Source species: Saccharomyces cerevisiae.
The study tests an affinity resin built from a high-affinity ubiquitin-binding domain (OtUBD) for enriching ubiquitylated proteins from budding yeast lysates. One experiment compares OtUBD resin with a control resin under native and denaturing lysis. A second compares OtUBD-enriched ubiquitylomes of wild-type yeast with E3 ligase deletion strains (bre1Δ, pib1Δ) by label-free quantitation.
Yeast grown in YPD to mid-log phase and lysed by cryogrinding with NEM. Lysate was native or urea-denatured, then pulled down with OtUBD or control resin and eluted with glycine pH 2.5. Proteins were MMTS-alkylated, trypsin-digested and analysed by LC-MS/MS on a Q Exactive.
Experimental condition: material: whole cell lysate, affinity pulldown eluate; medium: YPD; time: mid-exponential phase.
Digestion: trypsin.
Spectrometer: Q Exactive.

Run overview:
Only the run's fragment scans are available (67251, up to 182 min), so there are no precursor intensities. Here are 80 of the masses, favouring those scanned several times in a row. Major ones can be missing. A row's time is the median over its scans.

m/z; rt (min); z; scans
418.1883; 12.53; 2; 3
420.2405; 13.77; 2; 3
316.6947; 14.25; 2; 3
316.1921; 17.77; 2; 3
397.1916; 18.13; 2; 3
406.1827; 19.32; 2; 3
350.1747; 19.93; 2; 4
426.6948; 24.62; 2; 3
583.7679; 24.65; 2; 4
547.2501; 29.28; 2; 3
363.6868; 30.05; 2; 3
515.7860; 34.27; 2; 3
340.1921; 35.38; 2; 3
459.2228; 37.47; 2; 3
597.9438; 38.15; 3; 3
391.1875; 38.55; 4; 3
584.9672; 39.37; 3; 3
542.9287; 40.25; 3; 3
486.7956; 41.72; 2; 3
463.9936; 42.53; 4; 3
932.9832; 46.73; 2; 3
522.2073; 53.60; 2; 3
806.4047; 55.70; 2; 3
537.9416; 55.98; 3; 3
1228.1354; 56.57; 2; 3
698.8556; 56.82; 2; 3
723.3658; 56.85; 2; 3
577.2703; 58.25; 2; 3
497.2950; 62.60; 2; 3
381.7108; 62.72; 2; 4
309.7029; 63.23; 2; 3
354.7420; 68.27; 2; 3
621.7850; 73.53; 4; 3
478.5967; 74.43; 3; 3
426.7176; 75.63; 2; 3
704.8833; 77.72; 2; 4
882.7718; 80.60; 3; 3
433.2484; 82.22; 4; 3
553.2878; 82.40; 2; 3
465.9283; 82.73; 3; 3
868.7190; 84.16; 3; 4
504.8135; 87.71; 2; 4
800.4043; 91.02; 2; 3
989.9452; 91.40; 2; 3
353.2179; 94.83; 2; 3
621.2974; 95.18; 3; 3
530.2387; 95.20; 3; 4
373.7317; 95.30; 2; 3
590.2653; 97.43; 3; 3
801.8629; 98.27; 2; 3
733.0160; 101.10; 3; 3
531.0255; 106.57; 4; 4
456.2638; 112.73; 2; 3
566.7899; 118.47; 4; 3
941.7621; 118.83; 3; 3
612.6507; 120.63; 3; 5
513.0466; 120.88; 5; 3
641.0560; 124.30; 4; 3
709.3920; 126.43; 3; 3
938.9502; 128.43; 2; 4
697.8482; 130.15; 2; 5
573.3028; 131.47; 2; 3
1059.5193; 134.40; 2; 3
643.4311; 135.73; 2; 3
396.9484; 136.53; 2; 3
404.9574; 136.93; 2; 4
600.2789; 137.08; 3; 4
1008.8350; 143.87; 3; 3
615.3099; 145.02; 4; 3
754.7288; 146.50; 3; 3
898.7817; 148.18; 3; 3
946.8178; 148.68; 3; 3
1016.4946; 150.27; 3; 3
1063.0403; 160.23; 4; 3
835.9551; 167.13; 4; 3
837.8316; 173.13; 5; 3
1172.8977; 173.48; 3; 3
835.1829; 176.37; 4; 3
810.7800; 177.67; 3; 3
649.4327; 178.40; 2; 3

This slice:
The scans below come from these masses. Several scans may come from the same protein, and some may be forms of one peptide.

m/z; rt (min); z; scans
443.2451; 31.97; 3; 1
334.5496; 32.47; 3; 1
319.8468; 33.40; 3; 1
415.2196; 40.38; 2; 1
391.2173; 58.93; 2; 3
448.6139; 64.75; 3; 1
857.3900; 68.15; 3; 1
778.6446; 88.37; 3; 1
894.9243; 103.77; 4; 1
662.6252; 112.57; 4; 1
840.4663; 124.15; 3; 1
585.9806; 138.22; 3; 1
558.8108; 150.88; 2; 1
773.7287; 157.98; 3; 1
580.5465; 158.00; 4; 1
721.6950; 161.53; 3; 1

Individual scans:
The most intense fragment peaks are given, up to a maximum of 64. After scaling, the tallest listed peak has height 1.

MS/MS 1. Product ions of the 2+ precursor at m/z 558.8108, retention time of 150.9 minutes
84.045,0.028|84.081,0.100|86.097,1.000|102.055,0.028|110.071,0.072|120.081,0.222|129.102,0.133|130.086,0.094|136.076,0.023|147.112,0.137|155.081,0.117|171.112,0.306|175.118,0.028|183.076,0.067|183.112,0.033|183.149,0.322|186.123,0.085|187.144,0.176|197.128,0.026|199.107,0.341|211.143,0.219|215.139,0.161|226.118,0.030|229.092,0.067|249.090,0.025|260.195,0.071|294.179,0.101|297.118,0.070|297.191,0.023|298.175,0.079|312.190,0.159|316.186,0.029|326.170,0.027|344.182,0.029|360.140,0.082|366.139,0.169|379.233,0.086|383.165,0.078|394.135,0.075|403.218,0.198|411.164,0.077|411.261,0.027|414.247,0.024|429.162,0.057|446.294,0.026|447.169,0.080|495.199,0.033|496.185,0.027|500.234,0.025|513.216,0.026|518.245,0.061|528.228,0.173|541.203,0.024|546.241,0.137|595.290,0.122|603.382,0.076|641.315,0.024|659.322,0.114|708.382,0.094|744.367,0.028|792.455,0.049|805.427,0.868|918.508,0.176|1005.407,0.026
Fragment ions: 147.112 = y1, 260.195 = y2, 446.294 = y4, 595.290 = y5, 708.382 = y6, 805.427 = y7, 403.218 = y7^2+, 918.508 = y8, 199.107 = b2, 312.190 = b3, 129.102 = y1-H2O, 130.086 = y1-NH3, 294.179 = b3-H2O, 171.112 = a2, 183.149 = int PL-CO, 211.143 = int PL, 360.140 = int PLC[+45.9877], 447.169 = int PLC[+45.9877]S, 546.241 = int PLC[+45.9877]SV, 659.322 = int PLC[+45.9877]SVI, 84.081 = K-NH3 immonium, 86.097 = L/I immonium
Leading candidate: TPLPLC[+45.9877]SVIK
Confidence: very high

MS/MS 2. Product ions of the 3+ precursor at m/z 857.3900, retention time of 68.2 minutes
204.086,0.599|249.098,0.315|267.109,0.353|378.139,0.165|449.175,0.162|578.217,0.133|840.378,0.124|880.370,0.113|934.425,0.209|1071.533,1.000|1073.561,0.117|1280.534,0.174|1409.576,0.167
Fragment ions: 880.370 = y8, 1280.534 = y12, 1409.576 = y13, 249.098 = b2, 378.139 = b3, 449.175 = b4, 578.217 = b5, 934.425 = b8
Leading candidate: [-17.0265]-QHEAEKEVKVEGEDVEMTDEGAK
Confidence: high

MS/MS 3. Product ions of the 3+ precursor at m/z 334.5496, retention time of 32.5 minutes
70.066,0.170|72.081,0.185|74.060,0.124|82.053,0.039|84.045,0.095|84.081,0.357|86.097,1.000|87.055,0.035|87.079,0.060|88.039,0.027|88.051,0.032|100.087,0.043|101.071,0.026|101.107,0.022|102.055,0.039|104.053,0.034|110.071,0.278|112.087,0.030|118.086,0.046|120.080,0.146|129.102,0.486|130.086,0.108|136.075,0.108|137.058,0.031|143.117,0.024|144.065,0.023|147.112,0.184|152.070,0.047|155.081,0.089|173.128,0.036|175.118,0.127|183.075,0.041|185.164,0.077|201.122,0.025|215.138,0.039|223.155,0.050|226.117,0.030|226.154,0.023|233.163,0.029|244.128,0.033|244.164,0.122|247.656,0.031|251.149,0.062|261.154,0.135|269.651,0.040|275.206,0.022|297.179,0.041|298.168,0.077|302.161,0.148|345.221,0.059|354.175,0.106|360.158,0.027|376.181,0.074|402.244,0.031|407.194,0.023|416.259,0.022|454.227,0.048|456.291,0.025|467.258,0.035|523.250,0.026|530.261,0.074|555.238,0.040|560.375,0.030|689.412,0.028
Fragment ions: 147.112 = y1, 74.060 = y1^2+, 275.206 = y2, 560.375 = y5, 689.412 = y6, 129.102 = y1-H2O, 130.086 = y1-NH3, 84.045 = E-H2O immonium, 84.081 = K-NH3 immonium, 86.097 = L/I immonium, 101.107 = K immonium, 102.055 = E immonium
Leading candidate: AKIEATLKK
Confidence: high

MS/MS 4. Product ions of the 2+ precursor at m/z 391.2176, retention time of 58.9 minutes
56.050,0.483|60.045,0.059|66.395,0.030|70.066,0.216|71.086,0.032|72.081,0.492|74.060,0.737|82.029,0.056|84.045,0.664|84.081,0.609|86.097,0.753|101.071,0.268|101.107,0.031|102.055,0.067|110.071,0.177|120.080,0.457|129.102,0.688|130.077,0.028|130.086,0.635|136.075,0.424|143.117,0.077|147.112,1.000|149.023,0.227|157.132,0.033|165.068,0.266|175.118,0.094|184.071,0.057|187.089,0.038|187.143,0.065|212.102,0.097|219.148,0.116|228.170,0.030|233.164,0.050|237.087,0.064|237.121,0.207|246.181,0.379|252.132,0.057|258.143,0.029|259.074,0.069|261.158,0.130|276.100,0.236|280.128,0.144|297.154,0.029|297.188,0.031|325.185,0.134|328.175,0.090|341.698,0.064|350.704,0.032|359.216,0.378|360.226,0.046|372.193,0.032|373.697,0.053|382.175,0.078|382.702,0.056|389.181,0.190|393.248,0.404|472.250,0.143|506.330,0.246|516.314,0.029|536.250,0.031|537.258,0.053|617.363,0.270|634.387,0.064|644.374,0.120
Fragment ions: no ion series assigned
Leading candidate: no reliable match

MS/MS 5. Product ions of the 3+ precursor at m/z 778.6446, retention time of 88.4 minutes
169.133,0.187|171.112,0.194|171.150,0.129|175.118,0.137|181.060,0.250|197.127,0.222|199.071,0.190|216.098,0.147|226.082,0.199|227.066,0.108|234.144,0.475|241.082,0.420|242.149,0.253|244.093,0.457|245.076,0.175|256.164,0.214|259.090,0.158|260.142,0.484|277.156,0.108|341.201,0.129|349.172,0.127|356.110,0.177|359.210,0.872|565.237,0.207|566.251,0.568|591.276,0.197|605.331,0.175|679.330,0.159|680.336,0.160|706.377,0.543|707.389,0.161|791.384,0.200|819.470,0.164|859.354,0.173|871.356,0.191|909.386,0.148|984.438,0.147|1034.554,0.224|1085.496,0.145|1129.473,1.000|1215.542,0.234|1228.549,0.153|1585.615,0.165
Fragment ions: 566.251 = y5, 679.330 = y6, 909.386 = y8, 1129.473 = y10, 565.237 = y10^2+, 1228.549 = y11, 245.076 = b2, 227.066 = b2-H2O, 356.110 = b3-H2O, 680.336 = y6 M+1
Leading candidate: EDEENNMNEVGYDDIGGC[+45.9877]RK picked at isotope +1
Confidence: moderate

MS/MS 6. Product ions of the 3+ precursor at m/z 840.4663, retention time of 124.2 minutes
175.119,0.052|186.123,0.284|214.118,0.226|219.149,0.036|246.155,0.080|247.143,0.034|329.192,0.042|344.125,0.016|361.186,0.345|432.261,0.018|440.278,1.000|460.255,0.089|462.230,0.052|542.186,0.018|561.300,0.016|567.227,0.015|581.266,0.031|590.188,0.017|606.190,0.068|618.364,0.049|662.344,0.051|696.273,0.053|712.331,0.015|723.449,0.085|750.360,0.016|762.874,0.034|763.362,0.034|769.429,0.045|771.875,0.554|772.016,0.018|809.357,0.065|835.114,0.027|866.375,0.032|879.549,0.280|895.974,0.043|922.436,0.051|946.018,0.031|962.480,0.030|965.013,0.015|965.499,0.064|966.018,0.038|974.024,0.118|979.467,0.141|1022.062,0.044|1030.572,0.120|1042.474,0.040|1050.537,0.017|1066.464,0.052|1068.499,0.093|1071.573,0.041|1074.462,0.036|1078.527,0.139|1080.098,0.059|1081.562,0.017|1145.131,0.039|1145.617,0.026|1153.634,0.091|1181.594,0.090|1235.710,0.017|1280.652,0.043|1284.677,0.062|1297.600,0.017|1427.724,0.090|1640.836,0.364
Fragment ions: 175.119 = y1, 329.192 = y3, 879.549 = y8, 440.278 = y8^2+, 1235.710 = y11, 618.364 = y11^2+, 974.024 = y18^2+, 1030.572 = y19^2+, 1080.098 = y20^2+, 1153.634 = y21^2+, 769.429 = y21^3+, 214.118 = b2, 361.186 = b3, 460.255 = b4, 1284.677 = b12, 1640.836 = b15, 965.013 = y18-H2O^2+, 1022.062 = y19-NH3^2+, 1145.131 = y21-NH3^2+, 186.123 = a2, 432.261 = a4, 219.149 = int VF-CO, 247.143 = int VF
Leading candidate: NVFVIGATNRPDQIDPAILRPGR
Confidence: high

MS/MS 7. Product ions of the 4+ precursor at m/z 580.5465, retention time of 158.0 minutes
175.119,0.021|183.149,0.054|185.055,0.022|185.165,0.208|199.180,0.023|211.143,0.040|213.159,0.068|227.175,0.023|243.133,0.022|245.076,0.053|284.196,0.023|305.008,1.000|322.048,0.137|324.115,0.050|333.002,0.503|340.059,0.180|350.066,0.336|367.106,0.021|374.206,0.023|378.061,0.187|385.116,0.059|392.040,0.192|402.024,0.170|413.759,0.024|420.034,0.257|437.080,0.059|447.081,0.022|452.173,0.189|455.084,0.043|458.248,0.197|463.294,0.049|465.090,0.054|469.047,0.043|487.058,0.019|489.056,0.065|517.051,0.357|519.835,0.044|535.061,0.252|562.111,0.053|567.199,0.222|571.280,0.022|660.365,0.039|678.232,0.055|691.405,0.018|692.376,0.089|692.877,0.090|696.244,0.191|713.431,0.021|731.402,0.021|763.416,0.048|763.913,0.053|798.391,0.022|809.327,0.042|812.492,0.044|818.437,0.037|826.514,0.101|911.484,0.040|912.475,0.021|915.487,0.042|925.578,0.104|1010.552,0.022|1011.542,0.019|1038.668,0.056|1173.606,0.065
Fragment ions: 175.119 = y1, 324.115 = y2, 452.173 = y4, 567.199 = y5, 696.244 = y6, 809.327 = y7, 713.431 = b6, 826.514 = b7, 413.759 = b7^2+, 925.578 = b8, 463.294 = b8^2+, 1038.668 = b9, 519.835 = b9^2+, 691.405 = b12^2+, 678.232 = y6-H2O
Leading candidate: RKDTVLIVLIDDELEDGAC[+45.9877]R
Confidence: very high

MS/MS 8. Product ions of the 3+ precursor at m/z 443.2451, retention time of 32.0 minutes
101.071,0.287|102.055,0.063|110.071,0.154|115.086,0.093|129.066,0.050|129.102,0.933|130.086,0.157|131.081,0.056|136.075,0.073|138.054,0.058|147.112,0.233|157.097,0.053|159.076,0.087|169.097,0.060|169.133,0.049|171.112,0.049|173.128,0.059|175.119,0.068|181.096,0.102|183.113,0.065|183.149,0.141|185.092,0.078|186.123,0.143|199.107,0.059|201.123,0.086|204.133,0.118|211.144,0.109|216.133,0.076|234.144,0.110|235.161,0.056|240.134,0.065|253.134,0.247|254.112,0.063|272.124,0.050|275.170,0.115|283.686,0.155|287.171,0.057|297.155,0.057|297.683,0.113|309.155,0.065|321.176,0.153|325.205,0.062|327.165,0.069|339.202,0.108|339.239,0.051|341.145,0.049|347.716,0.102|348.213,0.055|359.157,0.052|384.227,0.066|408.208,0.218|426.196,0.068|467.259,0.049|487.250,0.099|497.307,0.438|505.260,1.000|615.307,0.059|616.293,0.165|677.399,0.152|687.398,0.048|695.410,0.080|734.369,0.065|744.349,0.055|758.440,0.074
Fragment ions: 147.112 = y1, 234.144 = y2, 321.176 = y3, 408.208 = y4, 505.260 = y5, 253.134 = y5^2+, 734.369 = y7, 159.076 = b2, 287.171 = b3, 384.227 = b4, 497.307 = b5, 297.683 = b6^2+, 695.410 = b7, 129.102 = y1-H2O, 130.086 = y1-NH3, 216.133 = y2-H2O, 487.250 = y5-H2O, 615.307 = y6-H2O, 616.293 = y6-NH3, 677.399 = b7-H2O, 339.202 = b7-H2O^2+, 131.081 = a2, 157.097 = int PS-CO, 171.112 = int PT-CO, 181.096 = int PT-H2O, 183.149 = int PL-CO, 185.092 = int PS, 186.123 = int GK, 199.107 = int PT, 211.144 = int PL, 254.112 = int PSS-H2O, 272.124 = int PSS, 309.155 = int PTQ-H2O, 327.165 = int PTQ, 339.239 = int KPL, 359.157 = int PSSS, 101.071 = Q immonium
Leading candidate: TGKPLPTQPSSSK
Confidence: very high

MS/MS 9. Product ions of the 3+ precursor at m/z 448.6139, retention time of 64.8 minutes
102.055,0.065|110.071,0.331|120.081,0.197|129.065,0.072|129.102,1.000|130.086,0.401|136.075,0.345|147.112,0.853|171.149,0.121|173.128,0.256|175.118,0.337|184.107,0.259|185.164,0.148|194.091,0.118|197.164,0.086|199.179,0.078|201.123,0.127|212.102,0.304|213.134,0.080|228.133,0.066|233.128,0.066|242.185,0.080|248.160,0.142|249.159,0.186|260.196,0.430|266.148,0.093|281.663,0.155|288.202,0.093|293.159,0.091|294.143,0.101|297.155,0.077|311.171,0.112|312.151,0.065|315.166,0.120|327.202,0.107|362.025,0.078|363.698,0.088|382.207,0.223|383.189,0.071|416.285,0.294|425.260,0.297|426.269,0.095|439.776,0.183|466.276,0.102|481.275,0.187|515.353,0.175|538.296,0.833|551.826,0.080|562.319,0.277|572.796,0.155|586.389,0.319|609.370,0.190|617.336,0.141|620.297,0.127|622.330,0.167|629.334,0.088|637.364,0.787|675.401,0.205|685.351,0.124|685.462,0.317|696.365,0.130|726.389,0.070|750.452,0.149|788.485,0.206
Fragment ions: 175.118 = y1, 288.202 = y2, 425.260 = y3, 213.134 = y3^2+, 562.319 = y4, 281.663 = y4^2+, 675.401 = y5, 788.485 = y6, 551.826 = y9^2+, 242.185 = b2, 110.071 = H immonium
Leading candidate: KLNSILLHHIR
Confidence: very high

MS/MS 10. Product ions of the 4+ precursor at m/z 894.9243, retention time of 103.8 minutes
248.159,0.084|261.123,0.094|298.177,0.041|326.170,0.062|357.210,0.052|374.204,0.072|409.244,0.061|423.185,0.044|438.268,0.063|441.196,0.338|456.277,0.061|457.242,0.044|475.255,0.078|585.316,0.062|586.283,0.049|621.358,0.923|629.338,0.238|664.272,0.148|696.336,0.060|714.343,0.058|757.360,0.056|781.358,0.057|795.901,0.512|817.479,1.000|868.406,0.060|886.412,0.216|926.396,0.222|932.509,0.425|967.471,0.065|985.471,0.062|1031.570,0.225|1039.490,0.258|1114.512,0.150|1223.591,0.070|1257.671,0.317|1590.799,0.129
Fragment ions: 248.159 = y2, 621.358 = y5, 817.479 = y7, 409.244 = y7^2+, 932.509 = y8, 1031.570 = y9, 1257.671 = y11, 629.338 = y11^2+, 357.210 = b3, 456.277 = b4, 585.316 = b5, 886.412 = b8, 985.471 = b9, 1114.512 = b10, 1223.591 = y22-NH3^2+, 438.268 = b4-H2O, 868.406 = b8-H2O, 967.471 = b9-H2O, 261.123 = int PY, 326.170 = int PEV, 374.204 = int PYI, 441.196 = int PEVD, 457.242 = int PVPY, 475.255 = int PYIT
Leading candidate: EVKVEGEDVEM[+15.9949]TDEGAKAEQEPEVDPVPYITK
Confidence: high

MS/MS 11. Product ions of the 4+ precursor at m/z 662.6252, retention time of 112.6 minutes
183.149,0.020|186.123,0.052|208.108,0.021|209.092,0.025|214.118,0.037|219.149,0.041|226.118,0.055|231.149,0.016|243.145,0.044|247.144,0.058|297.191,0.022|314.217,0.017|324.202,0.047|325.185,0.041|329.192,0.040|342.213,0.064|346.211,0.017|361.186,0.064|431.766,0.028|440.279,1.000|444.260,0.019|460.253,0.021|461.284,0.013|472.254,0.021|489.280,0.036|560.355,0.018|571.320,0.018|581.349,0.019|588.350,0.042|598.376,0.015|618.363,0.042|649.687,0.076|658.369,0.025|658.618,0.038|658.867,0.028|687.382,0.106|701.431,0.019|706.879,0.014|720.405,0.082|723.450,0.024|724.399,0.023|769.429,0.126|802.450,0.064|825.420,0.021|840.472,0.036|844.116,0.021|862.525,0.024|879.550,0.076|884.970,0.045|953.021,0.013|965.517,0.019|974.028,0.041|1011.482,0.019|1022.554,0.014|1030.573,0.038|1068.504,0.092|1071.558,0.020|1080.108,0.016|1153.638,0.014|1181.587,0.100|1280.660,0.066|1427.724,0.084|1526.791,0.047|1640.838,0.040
Against scan 6, this peptide measures about 128.09 Da heavier. Shared peaks include that scan's y8, y8^2+, y11^2+, y18^2+, y19^2+, y20^2+, y21^2+ and y21^3+. Moved by the same mass: scan 6's b2 to 342.213 (b3 here), b3 to 489.280 (b4 here), b4 to 588.350 (b5 here).
Fragment ions: 329.192 = y3, 598.376 = y5, 879.550 = y8, 440.279 = y8^2+, 618.363 = y11^2+, 724.399 = y13^2+, 802.450 = y14^2+, 974.028 = y18^2+, 649.687 = y18^3+, 1030.573 = y19^2+, 687.382 = y19^3+, 1080.108 = y20^2+, 720.405 = y20^3+, 1153.638 = y21^2+, 769.429 = y21^3+, 840.472 = y23^3+, 243.145 = b2, 342.213 = b3, 489.280 = b4, 588.350 = b5, 701.431 = b6, 706.879 = b13^2+, 884.970 = b16^2+, 581.349 = y5-NH3, 862.525 = y8-NH3, 431.766 = y8-NH3^2+, 965.517 = y18-NH3^2+, 226.118 = b2-NH3, 324.202 = b3-H2O, 325.185 = b3-NH3, 472.254 = b4-NH3, 571.320 = b5-NH3, 314.217 = a3, 461.284 = a4, 560.355 = a5, 658.369 = parent-NH3^4+, 186.123 = int NV-CO, 214.118 = int NV, 219.149 = int VF-CO, 247.144 = int VF, 346.211 = int VFV, 361.186 = int NVF, 460.253 = int NVFV, 658.618 = parent-NH3^4+ M+1, 658.867 = parent-NH3^4+ M+2
Leading candidate: KNVFVIGATNRPDQIDPAILRPGR
Confidence: very high

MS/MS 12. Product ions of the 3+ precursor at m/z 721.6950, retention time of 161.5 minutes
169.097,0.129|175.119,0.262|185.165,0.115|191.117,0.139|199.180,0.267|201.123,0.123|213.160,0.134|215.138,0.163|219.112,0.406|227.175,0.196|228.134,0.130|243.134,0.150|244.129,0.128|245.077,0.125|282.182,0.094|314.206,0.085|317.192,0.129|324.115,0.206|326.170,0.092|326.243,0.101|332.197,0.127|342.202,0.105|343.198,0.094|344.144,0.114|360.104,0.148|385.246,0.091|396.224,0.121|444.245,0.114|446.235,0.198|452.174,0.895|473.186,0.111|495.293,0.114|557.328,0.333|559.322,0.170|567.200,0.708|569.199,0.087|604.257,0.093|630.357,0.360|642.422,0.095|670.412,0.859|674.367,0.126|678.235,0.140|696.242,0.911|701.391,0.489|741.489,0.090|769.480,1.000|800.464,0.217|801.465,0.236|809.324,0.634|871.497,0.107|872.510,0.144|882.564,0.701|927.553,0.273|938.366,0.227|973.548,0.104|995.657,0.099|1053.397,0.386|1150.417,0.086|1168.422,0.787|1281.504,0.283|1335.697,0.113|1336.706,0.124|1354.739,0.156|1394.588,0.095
Compared with scan 7, this peptide measures about 156.09 Da lighter. Recurring here: that scan's y1, y2, y4, y5, y6 and y7. Shifted by that mass, divided by the ion's charge: scan 7's b6 to 557.328 (b5 here), b7 to 670.412 (b6 here), b8 to 769.480 (b7 here), b8^2+ to 385.246 (b7^2+ here), b9 to 882.564 (b8 here).
Fragment ions: 175.119 = y1, 324.115 = y2, 452.174 = y4, 567.200 = y5, 696.242 = y6, 809.324 = y7, 938.366 = y8, 1053.397 = y9, 1168.422 = y10, 1281.504 = y11, 1394.588 = y12, 244.129 = b2, 444.245 = b4, 557.328 = b5, 670.412 = b6, 769.480 = b7, 385.246 = b7^2+, 882.564 = b8, 995.657 = b9, 1354.739 = b12, 678.235 = y6-H2O, 1150.417 = y10-H2O, 642.422 = a6, 741.489 = a7, 185.165 = int VL-CO, 199.180 = int LI-CO, 201.123 = int TV, 213.160 = int VL, 215.138 = int EL-CO, 227.175 = int LI, 243.134 = int EL, 245.077 = int DE, 314.206 = int TVL, 326.243 = int VLI, 342.202 = int LID, 344.144 = int IDD, 360.104 = int DDE, 473.186 = int IDDE
Leading candidate: KDTVLIVLIDDELEDGAC[+45.9877]R
Confidence: very high

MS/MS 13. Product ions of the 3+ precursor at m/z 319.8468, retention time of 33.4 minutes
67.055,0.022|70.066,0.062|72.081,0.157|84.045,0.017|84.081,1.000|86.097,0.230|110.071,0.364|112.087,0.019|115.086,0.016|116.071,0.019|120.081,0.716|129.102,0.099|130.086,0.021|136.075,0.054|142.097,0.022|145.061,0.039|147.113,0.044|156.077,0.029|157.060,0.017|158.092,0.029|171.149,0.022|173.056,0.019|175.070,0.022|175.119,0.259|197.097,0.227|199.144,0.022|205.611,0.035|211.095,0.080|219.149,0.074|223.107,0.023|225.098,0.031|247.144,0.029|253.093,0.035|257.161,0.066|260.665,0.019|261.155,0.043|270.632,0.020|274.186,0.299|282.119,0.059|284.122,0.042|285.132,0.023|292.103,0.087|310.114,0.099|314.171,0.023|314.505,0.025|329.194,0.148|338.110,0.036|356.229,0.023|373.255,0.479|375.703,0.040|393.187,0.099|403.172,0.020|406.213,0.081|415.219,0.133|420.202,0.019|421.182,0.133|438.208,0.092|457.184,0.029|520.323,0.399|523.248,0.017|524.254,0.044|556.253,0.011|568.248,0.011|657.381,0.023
Fragment ions: 175.119 = y1, 274.186 = y2, 373.255 = y3, 520.323 = y4, 260.665 = y4^2+, 657.381 = y5, 329.194 = y5^2+, 415.219 = y7^2+, 438.208 = b4, 158.092 = y1-NH3, 257.161 = y2-NH3, 356.229 = y3-NH3, 406.213 = y7-H2O^2+, 284.122 = b3-NH3, 420.202 = b4-H2O, 421.182 = b4-NH3, 211.095 = b4-NH3^2+, 568.248 = b5-NH3, 314.171 = parent-NH3^3+, 145.061 = int GD-CO, 171.149 = int VV-CO, 173.056 = int GD, 199.144 = int VV, 219.149 = int FV-CO, 225.098 = int DH-CO, 247.144 = int FV, 253.093 = int DH, 285.132 = int HF, 310.114 = int GDH, 457.184 = int GDHF, 72.081 = V immonium, 84.081 = K-NH3 immonium, 110.071 = H immonium, 112.087 = R-NH3 immonium, 120.081 = F immonium, 314.505 = parent-NH3^3+ M+1
Leading candidate: KGDHFVVR
Confidence: very high

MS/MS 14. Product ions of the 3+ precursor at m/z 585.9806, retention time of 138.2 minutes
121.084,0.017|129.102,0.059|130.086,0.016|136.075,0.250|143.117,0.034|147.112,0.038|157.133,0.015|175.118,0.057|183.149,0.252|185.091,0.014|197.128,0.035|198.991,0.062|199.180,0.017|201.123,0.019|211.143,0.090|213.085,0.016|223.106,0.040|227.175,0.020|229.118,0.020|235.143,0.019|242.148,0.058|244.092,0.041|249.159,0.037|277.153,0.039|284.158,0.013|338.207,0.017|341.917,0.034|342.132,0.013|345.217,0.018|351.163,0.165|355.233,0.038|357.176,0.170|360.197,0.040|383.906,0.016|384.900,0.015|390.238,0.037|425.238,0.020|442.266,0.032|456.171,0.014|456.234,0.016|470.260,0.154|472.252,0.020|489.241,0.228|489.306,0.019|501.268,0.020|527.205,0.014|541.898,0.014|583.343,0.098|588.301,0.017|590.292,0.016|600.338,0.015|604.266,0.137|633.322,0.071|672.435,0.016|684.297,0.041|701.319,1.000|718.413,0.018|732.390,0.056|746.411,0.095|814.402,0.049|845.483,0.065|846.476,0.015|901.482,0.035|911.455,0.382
Fragment ions: 175.118 = y1, 360.197 = y3, 489.241 = y4, 604.266 = y5, 701.319 = y6, 351.163 = y6^2+, 814.402 = y7, 911.455 = y8, 456.234 = y8^2+, 229.118 = b2, 357.176 = b3, 470.260 = b4, 583.343 = b5, 746.411 = b6, 684.297 = y6-NH3, 201.123 = a2, 442.266 = a4, 718.413 = a6, 183.149 = int PL-CO, 185.091 = int PD-CO, 197.128 = int VP, 199.180 = int LI-CO, 211.143 = int PL, 213.085 = int PD, 227.175 = int LI, 242.148 = int QL, 244.092 = int DQ, 249.159 = int IY-CO, 277.153 = int IY, 355.233 = int QLI, 390.238 = int LIY, 456.171 = int PDEN, 489.306 = int LIYV, 527.205 = int PDENA, 136.075 = Y immonium
Leading candidate: LDQLIYVPLPDENAR
Confidence: very high

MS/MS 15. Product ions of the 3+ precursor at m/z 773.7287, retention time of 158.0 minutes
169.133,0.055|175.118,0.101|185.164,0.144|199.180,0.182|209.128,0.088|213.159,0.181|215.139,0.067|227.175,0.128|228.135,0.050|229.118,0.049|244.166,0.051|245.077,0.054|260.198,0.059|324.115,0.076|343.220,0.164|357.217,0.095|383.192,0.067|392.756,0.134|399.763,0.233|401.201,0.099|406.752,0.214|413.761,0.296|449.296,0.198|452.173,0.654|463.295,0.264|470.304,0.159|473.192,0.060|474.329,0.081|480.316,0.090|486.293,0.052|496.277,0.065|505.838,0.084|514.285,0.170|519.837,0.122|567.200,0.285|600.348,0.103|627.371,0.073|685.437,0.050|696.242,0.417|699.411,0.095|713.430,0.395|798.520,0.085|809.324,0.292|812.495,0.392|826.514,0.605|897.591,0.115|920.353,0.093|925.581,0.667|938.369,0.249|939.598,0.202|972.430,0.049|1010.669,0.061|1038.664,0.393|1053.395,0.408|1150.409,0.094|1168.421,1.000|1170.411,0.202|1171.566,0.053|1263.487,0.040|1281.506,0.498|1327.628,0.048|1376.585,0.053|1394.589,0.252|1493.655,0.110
Same neutral mass as scan 7, at another charge and at about the same time. Recurring here: scan 7's b9, b9^2+, y1, y2, y4, y5, y6 and y7.
Fragment ions: 175.118 = y1, 324.115 = y2, 452.173 = y4, 567.200 = y5, 696.242 = y6, 809.324 = y7, 938.369 = y8, 1053.395 = y9, 1168.421 = y10, 1281.506 = y11, 1394.589 = y12, 1493.655 = y13, 600.348 = b5, 713.430 = b6, 357.217 = b6^2+, 826.514 = b7, 413.761 = b7^2+, 925.581 = b8, 463.295 = b8^2+, 1038.664 = b9, 519.837 = b9^2+, 920.353 = y8-H2O, 1150.409 = y10-H2O, 1263.487 = y11-H2O, 1376.585 = y12-H2O, 685.437 = a6, 798.520 = a7, 897.591 = a8, 1010.669 = a9, 185.164 = int VL-CO, 199.180 = int LI-CO, 213.159 = int VL, 227.175 = int LI, 229.118 = int ID, 245.077 = int DE
Leading candidate: RKDTVLIVLIDDELEDGAC[+45.9877]R
Confidence: very high

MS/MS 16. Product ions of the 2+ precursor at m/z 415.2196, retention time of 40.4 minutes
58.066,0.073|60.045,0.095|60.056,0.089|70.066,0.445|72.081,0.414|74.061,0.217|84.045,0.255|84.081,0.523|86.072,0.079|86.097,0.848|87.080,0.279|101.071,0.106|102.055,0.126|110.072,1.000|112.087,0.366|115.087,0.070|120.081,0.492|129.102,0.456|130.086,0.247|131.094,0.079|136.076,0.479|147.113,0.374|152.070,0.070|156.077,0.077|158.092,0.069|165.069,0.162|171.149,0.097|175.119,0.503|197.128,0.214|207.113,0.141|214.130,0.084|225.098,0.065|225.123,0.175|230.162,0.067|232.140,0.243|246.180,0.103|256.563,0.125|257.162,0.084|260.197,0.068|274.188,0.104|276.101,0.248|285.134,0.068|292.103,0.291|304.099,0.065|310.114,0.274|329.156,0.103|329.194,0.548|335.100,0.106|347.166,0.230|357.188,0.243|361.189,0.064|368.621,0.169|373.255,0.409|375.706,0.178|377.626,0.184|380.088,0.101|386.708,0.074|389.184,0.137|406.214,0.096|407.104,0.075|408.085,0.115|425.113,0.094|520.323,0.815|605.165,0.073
Compared with scan 13, the neutral mass is about 128.09 Da lighter. Shared peaks include scan 13's y1, y2, y3, y4 and y5^2+. Shifted by that mass: that scan's b4 to 310.114 (b3 here).
Fragment ions: 175.119 = y1, 274.188 = y2, 373.255 = y3, 520.323 = y4, 329.194 = y5^2+, 386.708 = y6^2+, 310.114 = b3, 158.092 = y1-NH3, 257.162 = y2-NH3, 292.103 = b3-H2O, 406.214 = parent-H2O^2+, 72.081 = V immonium, 110.072 = H immonium, 112.087 = R-NH3 immonium, 120.081 = F immonium
Leading candidate: GDHFVVR
Confidence: very high

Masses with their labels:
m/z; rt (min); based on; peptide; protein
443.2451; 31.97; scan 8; TGKPLPTQPSSSK; VPS1
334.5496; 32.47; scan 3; AKIEATLKK; VPS1
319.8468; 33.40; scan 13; KGDHFVVR; CDC48
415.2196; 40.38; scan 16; GDHFVVR; CDC48
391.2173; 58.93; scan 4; unassigned; -
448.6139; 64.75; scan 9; KLNSILLHHIR; VPS1
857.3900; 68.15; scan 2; [-17.0265]-QHEAEKEVKVEGEDVEMTDEGAK; CDC48
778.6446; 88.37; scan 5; EDEENNMNEVGYDDIGGC[+45.9877]RK picked at isotope +1 (uncertain); CDC48, if the peptide is right
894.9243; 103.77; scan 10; EVKVEGEDVEM[+15.9949]TDEGAKAEQEPEVDPVPYITK; CDC48
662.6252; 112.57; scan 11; KNVFVIGATNRPDQIDPAILRPGR; CDC48
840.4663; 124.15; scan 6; NVFVIGATNRPDQIDPAILRPGR; CDC48
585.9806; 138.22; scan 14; LDQLIYVPLPDENAR; CDC48
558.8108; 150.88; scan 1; TPLPLC[+45.9877]SVIK; CHS7
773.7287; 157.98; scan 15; RKDTVLIVLIDDELEDGAC[+45.9877]R; CDC48
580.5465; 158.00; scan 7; RKDTVLIVLIDDELEDGAC[+45.9877]R; CDC48
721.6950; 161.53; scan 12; KDTVLIVLIDDELEDGAC[+45.9877]R; CDC48

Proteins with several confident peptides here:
- Scans 2, 6, 7, 10, 11, 12, 13, 14, 15 and 16: 9 peptides of Cell division control protein 48 (CDC48, P25694). These scans cover residues 74-93, 158-165, 625-663 and 718-755 of its 835 residues. Scan 5 may belong here too.
- Scans 3, 8 and 9: 3 peptides of Vacuolar protein sorting-associated protein 1 (VPS1, P21576). These scans cover residues 322-332, 340-348 and 559-571 of its 704 residues.